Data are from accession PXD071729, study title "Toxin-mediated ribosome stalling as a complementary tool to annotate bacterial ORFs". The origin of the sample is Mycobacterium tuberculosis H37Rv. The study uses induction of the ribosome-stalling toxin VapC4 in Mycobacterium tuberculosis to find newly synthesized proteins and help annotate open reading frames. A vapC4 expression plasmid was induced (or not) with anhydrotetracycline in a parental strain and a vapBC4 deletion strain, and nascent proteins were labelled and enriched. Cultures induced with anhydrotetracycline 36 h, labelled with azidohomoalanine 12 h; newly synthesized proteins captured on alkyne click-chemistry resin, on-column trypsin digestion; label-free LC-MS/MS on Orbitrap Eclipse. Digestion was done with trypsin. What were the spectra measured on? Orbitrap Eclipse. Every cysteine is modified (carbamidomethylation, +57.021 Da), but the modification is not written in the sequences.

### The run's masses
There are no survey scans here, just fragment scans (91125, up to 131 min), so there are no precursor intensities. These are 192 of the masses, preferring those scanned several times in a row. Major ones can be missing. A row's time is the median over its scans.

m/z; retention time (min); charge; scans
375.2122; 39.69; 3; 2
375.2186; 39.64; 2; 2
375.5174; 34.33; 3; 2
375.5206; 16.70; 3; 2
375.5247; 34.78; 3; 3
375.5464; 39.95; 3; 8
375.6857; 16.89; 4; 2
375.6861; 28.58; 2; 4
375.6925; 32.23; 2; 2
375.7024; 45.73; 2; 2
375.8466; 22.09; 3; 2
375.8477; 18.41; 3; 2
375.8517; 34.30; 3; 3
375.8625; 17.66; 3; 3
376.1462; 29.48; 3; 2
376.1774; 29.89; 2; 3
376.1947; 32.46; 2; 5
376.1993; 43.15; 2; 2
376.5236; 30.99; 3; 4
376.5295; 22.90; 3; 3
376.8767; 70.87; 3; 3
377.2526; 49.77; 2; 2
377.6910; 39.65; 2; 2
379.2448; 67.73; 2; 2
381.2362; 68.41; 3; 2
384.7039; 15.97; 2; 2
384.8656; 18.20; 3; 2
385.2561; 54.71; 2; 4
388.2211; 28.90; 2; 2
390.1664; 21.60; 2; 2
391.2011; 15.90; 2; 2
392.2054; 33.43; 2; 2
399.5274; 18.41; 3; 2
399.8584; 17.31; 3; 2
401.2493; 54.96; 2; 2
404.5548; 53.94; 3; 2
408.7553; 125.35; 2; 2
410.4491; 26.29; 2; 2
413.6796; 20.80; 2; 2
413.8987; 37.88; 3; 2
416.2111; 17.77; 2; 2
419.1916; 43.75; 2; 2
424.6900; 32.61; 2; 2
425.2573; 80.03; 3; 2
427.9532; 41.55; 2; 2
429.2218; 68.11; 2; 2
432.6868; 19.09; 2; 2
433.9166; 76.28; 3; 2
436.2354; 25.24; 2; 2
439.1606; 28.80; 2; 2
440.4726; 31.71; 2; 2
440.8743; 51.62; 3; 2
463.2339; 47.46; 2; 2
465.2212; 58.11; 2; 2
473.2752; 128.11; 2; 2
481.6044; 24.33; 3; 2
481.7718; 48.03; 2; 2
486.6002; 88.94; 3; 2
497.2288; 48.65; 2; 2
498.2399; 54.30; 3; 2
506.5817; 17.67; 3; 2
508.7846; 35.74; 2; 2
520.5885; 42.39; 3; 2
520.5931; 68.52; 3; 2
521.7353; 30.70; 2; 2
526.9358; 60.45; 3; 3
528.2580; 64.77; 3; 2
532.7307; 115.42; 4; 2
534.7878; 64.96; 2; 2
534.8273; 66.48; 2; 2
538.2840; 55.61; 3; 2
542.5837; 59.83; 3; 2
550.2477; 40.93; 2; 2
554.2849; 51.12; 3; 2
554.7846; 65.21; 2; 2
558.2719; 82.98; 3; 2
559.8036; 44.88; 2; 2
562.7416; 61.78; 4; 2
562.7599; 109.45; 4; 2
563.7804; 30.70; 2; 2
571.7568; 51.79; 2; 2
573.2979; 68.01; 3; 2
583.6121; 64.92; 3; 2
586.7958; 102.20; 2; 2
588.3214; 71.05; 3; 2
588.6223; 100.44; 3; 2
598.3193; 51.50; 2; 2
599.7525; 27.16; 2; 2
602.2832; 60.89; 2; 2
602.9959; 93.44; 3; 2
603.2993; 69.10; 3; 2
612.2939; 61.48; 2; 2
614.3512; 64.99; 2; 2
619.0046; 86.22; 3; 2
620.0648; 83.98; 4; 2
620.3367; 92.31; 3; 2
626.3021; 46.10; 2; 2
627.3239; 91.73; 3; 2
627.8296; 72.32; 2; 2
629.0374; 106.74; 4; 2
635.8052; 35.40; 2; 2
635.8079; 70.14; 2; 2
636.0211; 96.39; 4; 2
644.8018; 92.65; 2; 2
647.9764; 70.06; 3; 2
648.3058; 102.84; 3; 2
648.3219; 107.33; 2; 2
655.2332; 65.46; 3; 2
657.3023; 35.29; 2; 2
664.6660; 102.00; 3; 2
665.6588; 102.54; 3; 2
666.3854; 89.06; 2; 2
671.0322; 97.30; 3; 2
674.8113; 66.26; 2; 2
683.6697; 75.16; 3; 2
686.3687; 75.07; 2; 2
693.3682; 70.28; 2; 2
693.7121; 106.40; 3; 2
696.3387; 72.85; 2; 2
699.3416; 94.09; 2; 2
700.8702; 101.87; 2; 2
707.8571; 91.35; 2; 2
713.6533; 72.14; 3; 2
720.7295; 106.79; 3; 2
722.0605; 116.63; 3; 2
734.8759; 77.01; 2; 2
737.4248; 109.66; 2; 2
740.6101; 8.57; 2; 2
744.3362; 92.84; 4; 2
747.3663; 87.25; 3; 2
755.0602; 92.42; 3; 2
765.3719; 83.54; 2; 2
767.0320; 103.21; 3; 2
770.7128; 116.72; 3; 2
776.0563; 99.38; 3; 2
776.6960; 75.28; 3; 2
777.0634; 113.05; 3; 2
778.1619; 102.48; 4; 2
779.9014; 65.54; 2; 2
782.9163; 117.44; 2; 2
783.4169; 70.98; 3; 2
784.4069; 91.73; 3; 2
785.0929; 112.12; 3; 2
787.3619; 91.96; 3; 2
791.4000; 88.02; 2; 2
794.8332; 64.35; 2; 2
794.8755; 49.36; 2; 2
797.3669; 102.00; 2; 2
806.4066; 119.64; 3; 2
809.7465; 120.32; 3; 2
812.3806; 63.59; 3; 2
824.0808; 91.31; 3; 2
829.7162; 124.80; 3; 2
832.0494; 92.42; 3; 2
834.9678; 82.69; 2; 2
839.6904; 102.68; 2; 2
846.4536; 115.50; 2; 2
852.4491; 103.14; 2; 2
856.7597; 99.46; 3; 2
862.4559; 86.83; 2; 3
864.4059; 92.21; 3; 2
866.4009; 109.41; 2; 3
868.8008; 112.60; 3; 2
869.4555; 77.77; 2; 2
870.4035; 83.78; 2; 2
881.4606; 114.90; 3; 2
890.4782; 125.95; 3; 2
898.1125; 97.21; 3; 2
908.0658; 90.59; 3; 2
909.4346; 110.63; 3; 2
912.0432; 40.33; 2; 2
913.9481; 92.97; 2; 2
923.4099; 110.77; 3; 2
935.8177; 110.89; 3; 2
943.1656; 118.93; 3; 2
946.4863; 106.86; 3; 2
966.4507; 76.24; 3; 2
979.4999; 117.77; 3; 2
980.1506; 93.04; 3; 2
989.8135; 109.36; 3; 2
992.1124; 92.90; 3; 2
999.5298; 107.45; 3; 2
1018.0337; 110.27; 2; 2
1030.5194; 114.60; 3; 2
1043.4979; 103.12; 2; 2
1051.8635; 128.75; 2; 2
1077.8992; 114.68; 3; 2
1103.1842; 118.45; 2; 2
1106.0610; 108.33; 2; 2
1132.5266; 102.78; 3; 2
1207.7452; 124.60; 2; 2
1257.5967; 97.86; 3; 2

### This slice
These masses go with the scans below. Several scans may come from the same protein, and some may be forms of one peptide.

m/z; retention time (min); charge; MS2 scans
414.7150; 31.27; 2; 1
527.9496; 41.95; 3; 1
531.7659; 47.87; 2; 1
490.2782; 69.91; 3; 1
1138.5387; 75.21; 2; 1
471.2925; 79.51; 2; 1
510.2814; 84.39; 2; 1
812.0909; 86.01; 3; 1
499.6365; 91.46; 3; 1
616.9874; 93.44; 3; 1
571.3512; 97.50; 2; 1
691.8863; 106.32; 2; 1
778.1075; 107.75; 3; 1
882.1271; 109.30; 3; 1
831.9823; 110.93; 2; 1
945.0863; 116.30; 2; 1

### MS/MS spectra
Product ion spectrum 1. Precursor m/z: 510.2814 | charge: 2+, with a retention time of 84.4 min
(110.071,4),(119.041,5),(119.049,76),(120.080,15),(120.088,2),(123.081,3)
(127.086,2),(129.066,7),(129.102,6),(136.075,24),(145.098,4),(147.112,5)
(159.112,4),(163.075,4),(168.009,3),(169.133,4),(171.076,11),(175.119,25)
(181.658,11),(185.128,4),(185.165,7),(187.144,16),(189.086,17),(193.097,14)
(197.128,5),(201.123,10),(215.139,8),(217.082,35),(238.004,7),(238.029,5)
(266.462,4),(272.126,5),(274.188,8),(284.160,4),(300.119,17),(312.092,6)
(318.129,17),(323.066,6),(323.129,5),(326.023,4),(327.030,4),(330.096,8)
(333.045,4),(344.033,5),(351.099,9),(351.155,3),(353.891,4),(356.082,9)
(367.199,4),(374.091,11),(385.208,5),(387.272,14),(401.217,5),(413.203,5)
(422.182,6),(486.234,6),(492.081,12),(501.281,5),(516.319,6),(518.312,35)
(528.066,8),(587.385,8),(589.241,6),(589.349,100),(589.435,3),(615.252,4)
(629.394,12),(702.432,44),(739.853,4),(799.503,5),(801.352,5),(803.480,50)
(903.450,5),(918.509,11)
Suggested sequence: TDTLAMLVR
Certainty: 0.99
Fragment assignments:
y1 175.119
internal LA 185.128
internal TL-CO 187.144
a2 189.086
internal TL-H2O 197.128
internal TL 215.139
b2 217.082
y2 274.188
b3-H2O 300.119
b3 318.129
y3 387.272
b4-H2O 413.203
p-H2O++ 501.281
y4 518.312
y5 589.349
y6 702.432
y7 803.480
y8 918.509

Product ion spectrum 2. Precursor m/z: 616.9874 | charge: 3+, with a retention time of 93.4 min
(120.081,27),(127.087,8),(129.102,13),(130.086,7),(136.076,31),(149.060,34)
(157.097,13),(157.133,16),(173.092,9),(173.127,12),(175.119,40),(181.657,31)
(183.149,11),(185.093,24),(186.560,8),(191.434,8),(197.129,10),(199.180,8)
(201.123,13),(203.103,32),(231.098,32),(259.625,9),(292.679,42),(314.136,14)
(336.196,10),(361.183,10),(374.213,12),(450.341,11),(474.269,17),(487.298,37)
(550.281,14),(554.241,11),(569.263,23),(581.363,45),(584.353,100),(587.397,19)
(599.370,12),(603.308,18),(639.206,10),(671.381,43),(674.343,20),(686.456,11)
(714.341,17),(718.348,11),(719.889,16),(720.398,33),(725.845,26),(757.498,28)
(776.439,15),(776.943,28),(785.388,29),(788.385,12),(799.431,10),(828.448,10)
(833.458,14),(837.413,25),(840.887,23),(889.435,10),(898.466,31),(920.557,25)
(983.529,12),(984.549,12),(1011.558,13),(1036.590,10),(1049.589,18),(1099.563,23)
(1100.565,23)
Suggested sequence: RIEEADALLYAEIADR picked at isotope +1
Certainty: 0.99
Fragment assignments:
b2-NH3++ 127.087
Imm-Y 136.076
y1 175.119
y3 361.183
y4 474.269
y5 603.308
y6 674.343
b6 714.341
b7 785.388
y7 837.413
b8 898.466
b9 1011.558

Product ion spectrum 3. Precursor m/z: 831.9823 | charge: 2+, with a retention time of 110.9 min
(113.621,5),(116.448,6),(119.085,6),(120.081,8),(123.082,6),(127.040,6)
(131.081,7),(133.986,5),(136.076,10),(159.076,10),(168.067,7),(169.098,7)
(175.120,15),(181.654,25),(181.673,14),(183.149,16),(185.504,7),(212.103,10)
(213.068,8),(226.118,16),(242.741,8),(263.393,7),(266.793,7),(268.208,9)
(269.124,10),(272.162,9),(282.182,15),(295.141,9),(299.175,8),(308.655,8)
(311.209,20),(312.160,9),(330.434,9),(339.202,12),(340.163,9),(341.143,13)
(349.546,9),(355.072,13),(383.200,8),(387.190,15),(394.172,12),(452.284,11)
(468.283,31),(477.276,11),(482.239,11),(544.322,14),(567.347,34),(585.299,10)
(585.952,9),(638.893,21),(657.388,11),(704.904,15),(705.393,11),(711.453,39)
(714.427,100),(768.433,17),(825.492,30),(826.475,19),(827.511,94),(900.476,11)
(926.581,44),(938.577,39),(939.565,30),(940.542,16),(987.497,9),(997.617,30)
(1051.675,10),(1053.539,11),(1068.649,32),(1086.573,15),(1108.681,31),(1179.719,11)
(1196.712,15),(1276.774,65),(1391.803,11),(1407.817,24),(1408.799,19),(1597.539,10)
Suggested sequence: SALDPAGILNPGVLLGR
Certainty: 0.99
Fragment assignments:
a2 131.081
b2 159.076
y1 175.120
internal PAG 226.118
internal NPG 269.124
b3 272.162
internal PAGI 339.202
internal DPAG 341.143
b4 387.190
internal PAGIL 452.284
y13++ 638.893
y7 711.453
y8 825.492
y9 938.577
y10 1051.675
y11 1108.681
y12 1179.719
y13 1276.774
y14 1391.803
Further peaks fit a co-eluting peptide: VSPLAVQM(+15.99)IMPNGAAAVIGLQLGAR/3 at m/z 831.80, with b5 468.283, y5 544.322, b6 567.347, y7 714.427, y8 827.511, y9 926.581, y10 997.617, y11 1068.649, b10 1086.573, y13 1196.712, y15 1407.817

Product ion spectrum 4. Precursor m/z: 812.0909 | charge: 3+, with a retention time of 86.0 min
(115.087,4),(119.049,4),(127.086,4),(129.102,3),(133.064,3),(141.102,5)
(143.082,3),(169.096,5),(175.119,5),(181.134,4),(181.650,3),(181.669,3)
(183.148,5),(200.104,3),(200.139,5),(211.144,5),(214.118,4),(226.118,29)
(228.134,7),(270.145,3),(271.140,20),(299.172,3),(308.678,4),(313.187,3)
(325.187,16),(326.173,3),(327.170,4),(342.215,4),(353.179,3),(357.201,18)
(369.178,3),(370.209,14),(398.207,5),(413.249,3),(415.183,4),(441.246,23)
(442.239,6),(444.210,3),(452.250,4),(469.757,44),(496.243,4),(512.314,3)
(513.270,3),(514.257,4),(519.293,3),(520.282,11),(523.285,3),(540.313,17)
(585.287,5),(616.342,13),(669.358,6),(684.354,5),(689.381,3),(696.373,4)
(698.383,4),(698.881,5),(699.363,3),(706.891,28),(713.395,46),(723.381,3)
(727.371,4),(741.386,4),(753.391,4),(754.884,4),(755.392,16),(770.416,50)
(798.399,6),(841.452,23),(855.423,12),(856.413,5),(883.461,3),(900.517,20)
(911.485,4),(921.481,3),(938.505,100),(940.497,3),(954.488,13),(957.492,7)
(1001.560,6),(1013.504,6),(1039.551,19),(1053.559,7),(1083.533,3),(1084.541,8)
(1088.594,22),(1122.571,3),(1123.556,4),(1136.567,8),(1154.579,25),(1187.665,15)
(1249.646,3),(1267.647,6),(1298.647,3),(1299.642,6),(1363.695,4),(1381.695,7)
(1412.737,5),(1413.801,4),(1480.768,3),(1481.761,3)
Suggested sequence: AAQVAVEEGVVNLDTPAGPPGSTVR
Certainty: 0.99
Fragment assignments:
a2 115.087
internal PA-CO 141.102
b2 143.082
internal PA 169.096
y1 175.119
internal AQ 200.104
internal QV-CO 200.139
internal VN 214.118
internal PAG 226.118
internal QV 228.134
internal TPA 270.145
b3 271.140
internal AQV 299.172
y6++ 308.678
internal VVN 313.187
a4 342.215
b4-NH3 353.179
y7++ 357.201
b4 370.209
a5 413.249
internal VEEG 415.183
b5 441.246
internal NLDT 444.210
y10++ 469.757
y5 519.293
y11++ 520.282
b6-NH3 523.285
b6 540.313
y6 616.342
b7 669.358
y7-NH3 696.373
y7 713.395
y8-NH3 753.391
y8 770.416
b8 798.399
y9 841.452
b9 855.423
y18++ 883.461
y10-NH3 921.481
y10 938.505
b10 954.488
y11 1039.551
b11 1053.559
y12-H2O 1136.567
y12 1154.579
y13-H2O 1249.646
y14-H2O 1363.695
y14 1381.695
y15 1480.768
y15 13C 1481.761

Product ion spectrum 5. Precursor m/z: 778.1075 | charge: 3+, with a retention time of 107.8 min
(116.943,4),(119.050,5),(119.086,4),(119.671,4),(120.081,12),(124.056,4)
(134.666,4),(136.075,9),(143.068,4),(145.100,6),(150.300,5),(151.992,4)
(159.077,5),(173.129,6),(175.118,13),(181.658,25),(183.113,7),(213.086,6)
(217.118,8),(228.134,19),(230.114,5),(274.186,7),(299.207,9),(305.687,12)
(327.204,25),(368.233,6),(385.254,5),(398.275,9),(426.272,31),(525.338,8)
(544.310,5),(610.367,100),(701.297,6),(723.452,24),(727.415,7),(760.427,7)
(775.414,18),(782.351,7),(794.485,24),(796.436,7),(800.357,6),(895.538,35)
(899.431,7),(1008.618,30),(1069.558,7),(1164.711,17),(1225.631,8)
Suggested sequence: GAVVVVGTCPDLGVITAIPQPLR
Certainty: 0.99
Fragment assignments:
internal GT 159.077
y1 175.118
internal PD 213.086
b3 228.134
a4 299.207
y5++ 305.687
b4 327.204
y3-NH3 368.233
y3 385.254
a5 398.275
b5 426.272
b6 525.338
y5 610.367
y6 723.452
y7 794.485
y8 895.538
y9 1008.618
y11 1164.711
b13 1225.631

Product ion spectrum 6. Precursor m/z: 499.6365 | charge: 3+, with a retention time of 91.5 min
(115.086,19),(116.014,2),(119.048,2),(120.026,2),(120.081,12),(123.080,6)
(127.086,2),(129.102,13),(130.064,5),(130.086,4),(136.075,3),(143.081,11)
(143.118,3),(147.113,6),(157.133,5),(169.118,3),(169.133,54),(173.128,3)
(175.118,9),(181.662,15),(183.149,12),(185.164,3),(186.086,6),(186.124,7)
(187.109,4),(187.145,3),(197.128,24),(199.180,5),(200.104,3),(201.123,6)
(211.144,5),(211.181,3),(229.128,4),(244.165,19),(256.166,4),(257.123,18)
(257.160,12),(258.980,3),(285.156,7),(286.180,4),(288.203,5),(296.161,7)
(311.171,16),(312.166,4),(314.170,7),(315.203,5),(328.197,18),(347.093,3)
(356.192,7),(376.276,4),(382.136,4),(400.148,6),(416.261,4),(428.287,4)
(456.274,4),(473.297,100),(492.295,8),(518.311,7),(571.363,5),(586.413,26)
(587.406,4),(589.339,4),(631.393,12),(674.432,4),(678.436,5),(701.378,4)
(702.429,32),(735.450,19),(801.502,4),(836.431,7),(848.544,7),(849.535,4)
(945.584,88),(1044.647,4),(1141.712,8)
Suggested sequence: AAGGVPVPLGHLLAPK
Certainty: 0.99
Fragment assignments:
a2 115.086
y1-H2O 129.102
y1-NH3 130.086
b2 143.081
y1 147.113
internal VP-CO 169.133
internal PL-CO 183.149
internal AGG 186.086
internal VP 197.128
b3 200.104
internal PL 211.144
a4 229.128
y2 244.165
b4 257.123
internal AGGV 285.156
internal GGVP 311.171
y3 315.203
a5 328.197
b5 356.192
y8-NH3++ 416.261
y4 428.287
y9++ 473.297
internal PLGHL 518.311
y11++ 571.363
internal PLGHLL 631.393
y6 678.436
y7 735.450
y8 848.544
y9 945.584
y10 1044.647
y11 1141.712

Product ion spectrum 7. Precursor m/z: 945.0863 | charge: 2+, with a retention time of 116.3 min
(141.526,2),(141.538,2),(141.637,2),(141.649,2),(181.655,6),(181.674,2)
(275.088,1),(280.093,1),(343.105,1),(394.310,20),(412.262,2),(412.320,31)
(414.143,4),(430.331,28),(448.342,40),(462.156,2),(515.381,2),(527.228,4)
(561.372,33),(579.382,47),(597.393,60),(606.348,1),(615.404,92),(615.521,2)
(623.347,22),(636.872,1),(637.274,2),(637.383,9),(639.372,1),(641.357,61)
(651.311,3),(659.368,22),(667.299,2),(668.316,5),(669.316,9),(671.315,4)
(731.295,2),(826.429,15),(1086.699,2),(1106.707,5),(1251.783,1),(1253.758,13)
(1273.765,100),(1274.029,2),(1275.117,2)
Suggested sequence: not identified

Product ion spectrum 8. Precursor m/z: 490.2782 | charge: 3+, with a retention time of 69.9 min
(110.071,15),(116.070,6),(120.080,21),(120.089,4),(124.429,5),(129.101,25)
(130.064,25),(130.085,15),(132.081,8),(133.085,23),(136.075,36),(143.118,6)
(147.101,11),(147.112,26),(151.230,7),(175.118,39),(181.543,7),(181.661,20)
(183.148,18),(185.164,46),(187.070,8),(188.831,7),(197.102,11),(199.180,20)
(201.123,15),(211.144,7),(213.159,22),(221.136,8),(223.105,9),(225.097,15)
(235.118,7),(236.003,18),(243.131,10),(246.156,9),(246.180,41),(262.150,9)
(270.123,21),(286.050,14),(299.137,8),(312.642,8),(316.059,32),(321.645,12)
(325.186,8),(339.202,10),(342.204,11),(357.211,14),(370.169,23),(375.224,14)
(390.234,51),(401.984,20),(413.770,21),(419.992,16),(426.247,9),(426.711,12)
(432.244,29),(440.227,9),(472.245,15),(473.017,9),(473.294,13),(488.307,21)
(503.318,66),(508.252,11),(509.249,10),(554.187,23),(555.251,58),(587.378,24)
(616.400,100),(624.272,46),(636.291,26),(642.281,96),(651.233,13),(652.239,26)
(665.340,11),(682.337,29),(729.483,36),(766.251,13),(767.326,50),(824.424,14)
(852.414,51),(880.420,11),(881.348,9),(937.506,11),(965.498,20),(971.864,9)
Suggested sequence: unknown
Some peaks fit a peptide that may have been co-isolated: GRPEDSPLLIGSVK/3 at m/z 489.94, with y1 147.112, y2 246.180, y4 390.234, b4 440.227, y5 503.318, b5 555.251, y6 616.400, b6 642.281, y7 729.483

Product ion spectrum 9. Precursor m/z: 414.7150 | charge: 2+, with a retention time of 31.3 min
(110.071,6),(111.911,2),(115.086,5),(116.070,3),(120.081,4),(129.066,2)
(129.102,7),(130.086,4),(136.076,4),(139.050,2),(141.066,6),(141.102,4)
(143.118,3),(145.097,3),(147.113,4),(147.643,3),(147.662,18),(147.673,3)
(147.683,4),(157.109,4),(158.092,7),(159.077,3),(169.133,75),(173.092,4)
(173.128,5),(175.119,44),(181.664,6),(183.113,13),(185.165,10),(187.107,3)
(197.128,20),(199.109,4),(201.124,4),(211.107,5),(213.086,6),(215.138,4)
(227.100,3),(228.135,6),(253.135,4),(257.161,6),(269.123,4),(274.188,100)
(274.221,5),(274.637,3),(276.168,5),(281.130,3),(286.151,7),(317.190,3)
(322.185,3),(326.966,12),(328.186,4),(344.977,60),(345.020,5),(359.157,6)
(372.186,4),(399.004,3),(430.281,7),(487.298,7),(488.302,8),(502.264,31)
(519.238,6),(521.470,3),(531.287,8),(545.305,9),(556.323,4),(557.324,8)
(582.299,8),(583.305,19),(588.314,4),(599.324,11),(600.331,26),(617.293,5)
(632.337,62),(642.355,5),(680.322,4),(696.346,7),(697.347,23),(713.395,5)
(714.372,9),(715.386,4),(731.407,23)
Suggested sequence: ADPDLAAR
Certainty: 0.80
Fragment assignments:
y1-H2O 157.109
y1-NH3 158.092
a2 159.077
y1 175.119
y3 317.190
y4 430.281
y5 545.305
y6 642.355

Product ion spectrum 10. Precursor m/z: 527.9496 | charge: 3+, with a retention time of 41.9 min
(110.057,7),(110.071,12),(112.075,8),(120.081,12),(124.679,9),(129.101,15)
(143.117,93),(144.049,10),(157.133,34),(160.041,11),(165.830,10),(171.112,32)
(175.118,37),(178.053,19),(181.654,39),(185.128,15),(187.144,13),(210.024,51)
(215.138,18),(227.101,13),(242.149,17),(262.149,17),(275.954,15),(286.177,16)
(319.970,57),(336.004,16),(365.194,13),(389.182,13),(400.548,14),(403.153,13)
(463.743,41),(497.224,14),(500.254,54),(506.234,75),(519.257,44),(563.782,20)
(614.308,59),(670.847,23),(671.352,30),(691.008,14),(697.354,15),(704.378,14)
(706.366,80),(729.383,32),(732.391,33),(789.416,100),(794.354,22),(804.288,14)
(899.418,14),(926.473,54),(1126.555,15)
Suggested sequence: AVAITAEHGGTVTAQR
Certainty: 0.99
Fragment assignments:
Imm-H 110.071
a2 143.117
internal AI-CO 157.133
b2 171.112
y1 175.118
internal AI 185.128
internal IT-CO 187.144
internal IT 215.138
b3 242.149
internal AIT 286.177
y9++ 463.743
y10-H2O++ 519.257
y11++ 563.782
y12++ 614.308
y13++ 670.847
y13++ 13C 671.352
y14-H2O++ 697.354
y14++ 706.366
y7 732.391
y8 789.416
y9 926.473
y11 1126.555

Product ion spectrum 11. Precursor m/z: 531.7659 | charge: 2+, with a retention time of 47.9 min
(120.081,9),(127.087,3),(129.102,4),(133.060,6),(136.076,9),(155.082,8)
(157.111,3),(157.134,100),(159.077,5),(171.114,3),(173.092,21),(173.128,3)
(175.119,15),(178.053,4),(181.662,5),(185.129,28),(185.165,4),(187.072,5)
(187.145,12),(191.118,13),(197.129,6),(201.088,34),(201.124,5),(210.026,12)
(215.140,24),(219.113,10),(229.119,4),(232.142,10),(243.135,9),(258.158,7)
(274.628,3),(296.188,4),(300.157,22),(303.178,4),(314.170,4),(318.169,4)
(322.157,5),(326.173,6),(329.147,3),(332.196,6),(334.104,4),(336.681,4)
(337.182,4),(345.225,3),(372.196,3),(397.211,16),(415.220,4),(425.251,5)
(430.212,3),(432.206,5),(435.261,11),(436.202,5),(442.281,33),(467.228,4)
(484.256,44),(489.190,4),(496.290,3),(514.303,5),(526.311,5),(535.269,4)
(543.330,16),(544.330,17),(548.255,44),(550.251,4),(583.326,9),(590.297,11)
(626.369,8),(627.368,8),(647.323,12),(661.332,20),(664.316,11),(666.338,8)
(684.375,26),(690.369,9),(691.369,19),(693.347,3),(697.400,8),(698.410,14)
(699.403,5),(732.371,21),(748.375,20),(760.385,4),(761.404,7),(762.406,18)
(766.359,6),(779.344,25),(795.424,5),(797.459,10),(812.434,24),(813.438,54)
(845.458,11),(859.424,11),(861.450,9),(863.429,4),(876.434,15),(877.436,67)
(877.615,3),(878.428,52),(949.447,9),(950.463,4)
Suggested sequence: LAVDEVCTR
Certainty: 0.99
Fragment assignments:
y1-H2O 157.111
a2 157.134
y1 175.119
b2 185.129
y2-H2O 258.158
y3 436.202
y4 535.269
y5 664.316
y6 779.344
y8 949.447
Further peaks fit a co-eluting peptide: AIDAM(+15.99)TPIGR/2 at m/z 530.78, with y2 232.142, b3 300.157, y3 345.225, y4 442.281, y5 543.330, y6 690.369, y7 761.404, y8 876.434

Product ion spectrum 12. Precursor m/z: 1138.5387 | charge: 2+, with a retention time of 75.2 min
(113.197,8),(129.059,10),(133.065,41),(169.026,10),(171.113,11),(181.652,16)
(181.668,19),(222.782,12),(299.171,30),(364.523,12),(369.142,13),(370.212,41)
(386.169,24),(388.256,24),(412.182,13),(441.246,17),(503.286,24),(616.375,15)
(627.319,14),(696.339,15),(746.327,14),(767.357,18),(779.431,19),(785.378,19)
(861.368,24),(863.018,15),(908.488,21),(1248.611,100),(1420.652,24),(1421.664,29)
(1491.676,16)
Suggested sequence: AVQAADASAAGDPAGDEYLDAVAK
Certainty: 0.99
Fragment assignments:
b2 171.113
b3 299.171
b4 370.212
internal QAAD 386.169
y4 388.256
b5 441.246
y5 503.286
y6 616.375
b7 627.319
b8-H2O 696.339
b9-H2O 767.357
y7 779.431
b9 785.378
y8 908.488
y12 1248.611
y14 1420.652
y14 13C 1421.664
y15 1491.676

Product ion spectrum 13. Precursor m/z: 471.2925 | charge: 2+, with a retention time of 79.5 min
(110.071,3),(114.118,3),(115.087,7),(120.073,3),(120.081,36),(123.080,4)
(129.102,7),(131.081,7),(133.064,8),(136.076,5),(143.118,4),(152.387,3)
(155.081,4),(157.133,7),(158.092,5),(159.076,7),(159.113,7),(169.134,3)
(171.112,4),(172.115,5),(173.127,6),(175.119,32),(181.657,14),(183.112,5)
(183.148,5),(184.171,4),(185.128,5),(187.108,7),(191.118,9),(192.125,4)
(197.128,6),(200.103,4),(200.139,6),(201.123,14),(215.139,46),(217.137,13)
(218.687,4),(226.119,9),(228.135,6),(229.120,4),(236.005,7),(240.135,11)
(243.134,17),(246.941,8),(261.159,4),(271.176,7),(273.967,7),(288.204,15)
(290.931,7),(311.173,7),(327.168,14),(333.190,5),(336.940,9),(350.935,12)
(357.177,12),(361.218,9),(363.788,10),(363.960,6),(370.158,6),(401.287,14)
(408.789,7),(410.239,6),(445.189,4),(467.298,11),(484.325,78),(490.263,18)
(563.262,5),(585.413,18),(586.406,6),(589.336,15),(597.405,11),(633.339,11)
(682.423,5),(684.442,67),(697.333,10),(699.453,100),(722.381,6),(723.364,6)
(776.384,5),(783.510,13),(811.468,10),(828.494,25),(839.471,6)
Suggested sequence: LENLALLR
Certainty: 0.99
Fragment assignments:
y1-NH3 158.092
y1 175.119
a2 215.139
b2 243.134
y2-NH3 271.176
y2 288.204
b3 357.177
y3 401.287
y5 585.413
y6-NH3 682.423
y6 699.453
y7-NH3 811.468
y7 828.494

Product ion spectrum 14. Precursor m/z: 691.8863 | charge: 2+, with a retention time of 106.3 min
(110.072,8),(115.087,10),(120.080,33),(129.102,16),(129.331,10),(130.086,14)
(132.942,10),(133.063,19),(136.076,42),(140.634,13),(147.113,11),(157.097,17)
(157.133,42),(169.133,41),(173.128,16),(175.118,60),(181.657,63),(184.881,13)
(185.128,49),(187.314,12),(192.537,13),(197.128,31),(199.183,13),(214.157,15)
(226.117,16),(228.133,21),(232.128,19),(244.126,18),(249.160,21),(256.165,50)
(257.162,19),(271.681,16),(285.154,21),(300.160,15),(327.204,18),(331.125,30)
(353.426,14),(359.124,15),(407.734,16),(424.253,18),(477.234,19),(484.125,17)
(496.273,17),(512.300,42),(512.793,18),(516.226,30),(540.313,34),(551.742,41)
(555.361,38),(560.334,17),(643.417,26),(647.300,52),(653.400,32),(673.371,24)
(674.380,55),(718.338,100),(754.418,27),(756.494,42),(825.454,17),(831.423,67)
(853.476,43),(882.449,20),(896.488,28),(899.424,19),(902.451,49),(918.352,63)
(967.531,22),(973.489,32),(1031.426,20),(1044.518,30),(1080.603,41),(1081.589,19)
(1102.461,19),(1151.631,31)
Suggested sequence: ALAAGGVLAELGGAVGG
Certainty: 0.99
Fragment assignments:
y2 133.063
a2 157.133
b2 185.128
y3 232.128
b3 256.165
y4-H2O 285.154
b4 327.204
b7 540.313
b8 653.400
y10-H2O 825.454
b10 853.476
b13 1080.603
b14 1151.631

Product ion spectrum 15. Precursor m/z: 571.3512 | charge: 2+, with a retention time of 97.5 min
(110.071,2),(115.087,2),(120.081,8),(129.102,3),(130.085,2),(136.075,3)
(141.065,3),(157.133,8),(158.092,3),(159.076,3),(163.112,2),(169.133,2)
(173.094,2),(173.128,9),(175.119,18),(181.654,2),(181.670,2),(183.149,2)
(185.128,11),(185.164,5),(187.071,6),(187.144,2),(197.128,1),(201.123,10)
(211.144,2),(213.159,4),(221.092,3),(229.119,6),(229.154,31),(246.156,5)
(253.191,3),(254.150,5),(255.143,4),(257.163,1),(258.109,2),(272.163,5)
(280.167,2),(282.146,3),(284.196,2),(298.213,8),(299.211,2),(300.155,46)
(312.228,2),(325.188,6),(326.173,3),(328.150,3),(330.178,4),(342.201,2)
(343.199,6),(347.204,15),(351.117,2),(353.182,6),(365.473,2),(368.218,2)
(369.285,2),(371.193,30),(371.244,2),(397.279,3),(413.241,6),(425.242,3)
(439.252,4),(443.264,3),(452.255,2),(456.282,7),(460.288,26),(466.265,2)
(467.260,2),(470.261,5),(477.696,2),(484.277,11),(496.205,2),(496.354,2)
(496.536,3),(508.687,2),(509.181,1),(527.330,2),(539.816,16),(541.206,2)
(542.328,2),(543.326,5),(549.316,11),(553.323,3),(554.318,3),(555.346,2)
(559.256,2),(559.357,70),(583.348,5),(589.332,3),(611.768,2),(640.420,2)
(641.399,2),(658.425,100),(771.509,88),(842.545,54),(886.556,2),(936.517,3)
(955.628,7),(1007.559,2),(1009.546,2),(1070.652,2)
Suggested sequence: ADLALVVLTAR
Certainty: 0.99
Fragment assignments:
internal LA-CO 157.133
y1-NH3 158.092
a2 159.076
internal TA 173.094
y1 175.119
internal LA 185.128
internal LV-CO 185.164
b2 187.071
internal DL-CO 201.123
internal LV 213.159
internal DL 229.119
y2 246.156
a3 272.163
b3-H2O 282.146
internal ALV 284.196
internal LAL 298.213
b3 300.155
internal LVV 312.228
y3-NH3 330.178
a4 343.199
y3 347.204
b4-H2O 353.182
b4 371.193
internal LALV 397.279
internal DLAL 413.241
y4-NH3 443.264
a5 456.282
y4 460.288
b5-H2O 466.265
b5 484.277
y5-NH3 542.328
a6 555.346
y5 559.357
b6 583.348
y6-H2O 640.420
y6-NH3 641.399
y6 658.425
y7 771.509
y8 842.545
y9 955.628
y10 1070.652

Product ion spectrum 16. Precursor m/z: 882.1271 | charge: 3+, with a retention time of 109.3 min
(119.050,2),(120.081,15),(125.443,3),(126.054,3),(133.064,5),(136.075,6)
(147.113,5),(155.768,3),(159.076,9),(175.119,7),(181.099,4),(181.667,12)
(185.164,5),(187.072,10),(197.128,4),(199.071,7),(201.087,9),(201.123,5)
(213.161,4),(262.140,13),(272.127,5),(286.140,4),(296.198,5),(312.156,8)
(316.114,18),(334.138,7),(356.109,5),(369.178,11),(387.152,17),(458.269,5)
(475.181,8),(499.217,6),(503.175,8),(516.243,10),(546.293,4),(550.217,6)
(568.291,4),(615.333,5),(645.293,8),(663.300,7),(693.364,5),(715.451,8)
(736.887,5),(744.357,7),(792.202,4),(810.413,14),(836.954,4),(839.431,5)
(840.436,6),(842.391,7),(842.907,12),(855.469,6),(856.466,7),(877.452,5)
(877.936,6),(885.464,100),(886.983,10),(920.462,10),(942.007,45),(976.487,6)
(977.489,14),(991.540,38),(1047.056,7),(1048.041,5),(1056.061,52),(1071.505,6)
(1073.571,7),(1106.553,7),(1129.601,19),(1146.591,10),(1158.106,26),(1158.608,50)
Suggested sequence: ESLGFEVLPLSGGERPPFEVLSER
Certainty: 0.90
Fragment assignments:
Imm-F 120.081
internal GE-CO 159.076
y1 175.119
internal VL-CO 185.164
internal GE 187.072
b2-H2O 199.071
internal SL 201.123
internal VL 213.161
b3-H2O 312.156
internal GFE 334.138
b4-H2O 369.178
b5-H2O 516.243
y10++ 615.333
b6-H2O 645.293
b6 663.300
y13++ 736.887
b7-H2O 744.357
y16++ 885.464
y17++ 942.007
y18++ 991.540
y19-H2O++ 1047.056
y19++ 1056.061
y9 1073.571
y20++ 1129.601
y21++ 1158.106
y21++ 13C 1158.608

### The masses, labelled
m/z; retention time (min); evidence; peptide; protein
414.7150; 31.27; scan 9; ADPDLAAR (uncertain); cyp135B1, if the peptide is right
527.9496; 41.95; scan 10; AVAITAEHGGTVTAQR; agpS
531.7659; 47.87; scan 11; LAVDEVCTR; rsbW
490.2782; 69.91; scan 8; unknown; -
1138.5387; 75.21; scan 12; AVQAADASAAGDPAGDEYLDAVAK; cyp135B1
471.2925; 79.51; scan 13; LENLALLR; rsbW
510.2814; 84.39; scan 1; TDTLAMLVR; cyp135B1
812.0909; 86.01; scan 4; AAQVAVEEGVVNLDTPAGPPGSTVR; Conserved protein (O53531)
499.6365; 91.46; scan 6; AAGGVPVPLGHLLAPK; Rv1075c
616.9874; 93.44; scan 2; RIEEADALLYAEIADR picked at isotope +1; cyp135B1
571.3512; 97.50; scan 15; ADLALVVLTAR; Conserved protein (O53531)
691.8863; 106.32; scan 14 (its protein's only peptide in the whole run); ALAAGGVLAELGGAVGG; Rhodanese domain-containing protein (O53414) (rests on one peptide)
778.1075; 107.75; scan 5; GAVVVVGTCPDLGVITAIPQPLR; Rv1075c
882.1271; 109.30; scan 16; ESLGFEVLPLSGGERPPFEVLSER; patA
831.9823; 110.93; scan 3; SALDPAGILNPGVLLGR; agpS
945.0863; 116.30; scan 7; unknown; -

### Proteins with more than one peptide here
- Scans 1, 2 and 12: 3 peptides of Putative cytochrome P450 135B1 (cyp135B1, P9WPM9). These scans cover residues 204-219, 229-237 and 287-310 of its 472 residues. Scan 9 may belong here too.
- Scans 3 and 10: 2 peptides of Possible alkyldihydroxyacetonephosphate synthase AgpS (Alkyl-DHAP synthase) (Alkylglycerone-phosphate synthase) (agpS, O05784). These scans cover residues 342-357 and 511-527 of its 527 residues.
- Scans 4 and 15: 2 peptides of Conserved protein (Rv2257c, O53531). These scans cover residues 49-73 and 240-250 of its 272 residues.
- Scans 5 and 6: 2 peptides of GDSL-like esterase Rv1075c (Rv1075c, O53423). These scans cover residues 175-197 and 217-232 of its 314 residues.
- Scans 11 and 13: 2 peptides of Anti-sigma-F factor RsbW (rsbW, P9WGX7). These scans cover residues 49-56 and 78-86 of its 168 residues.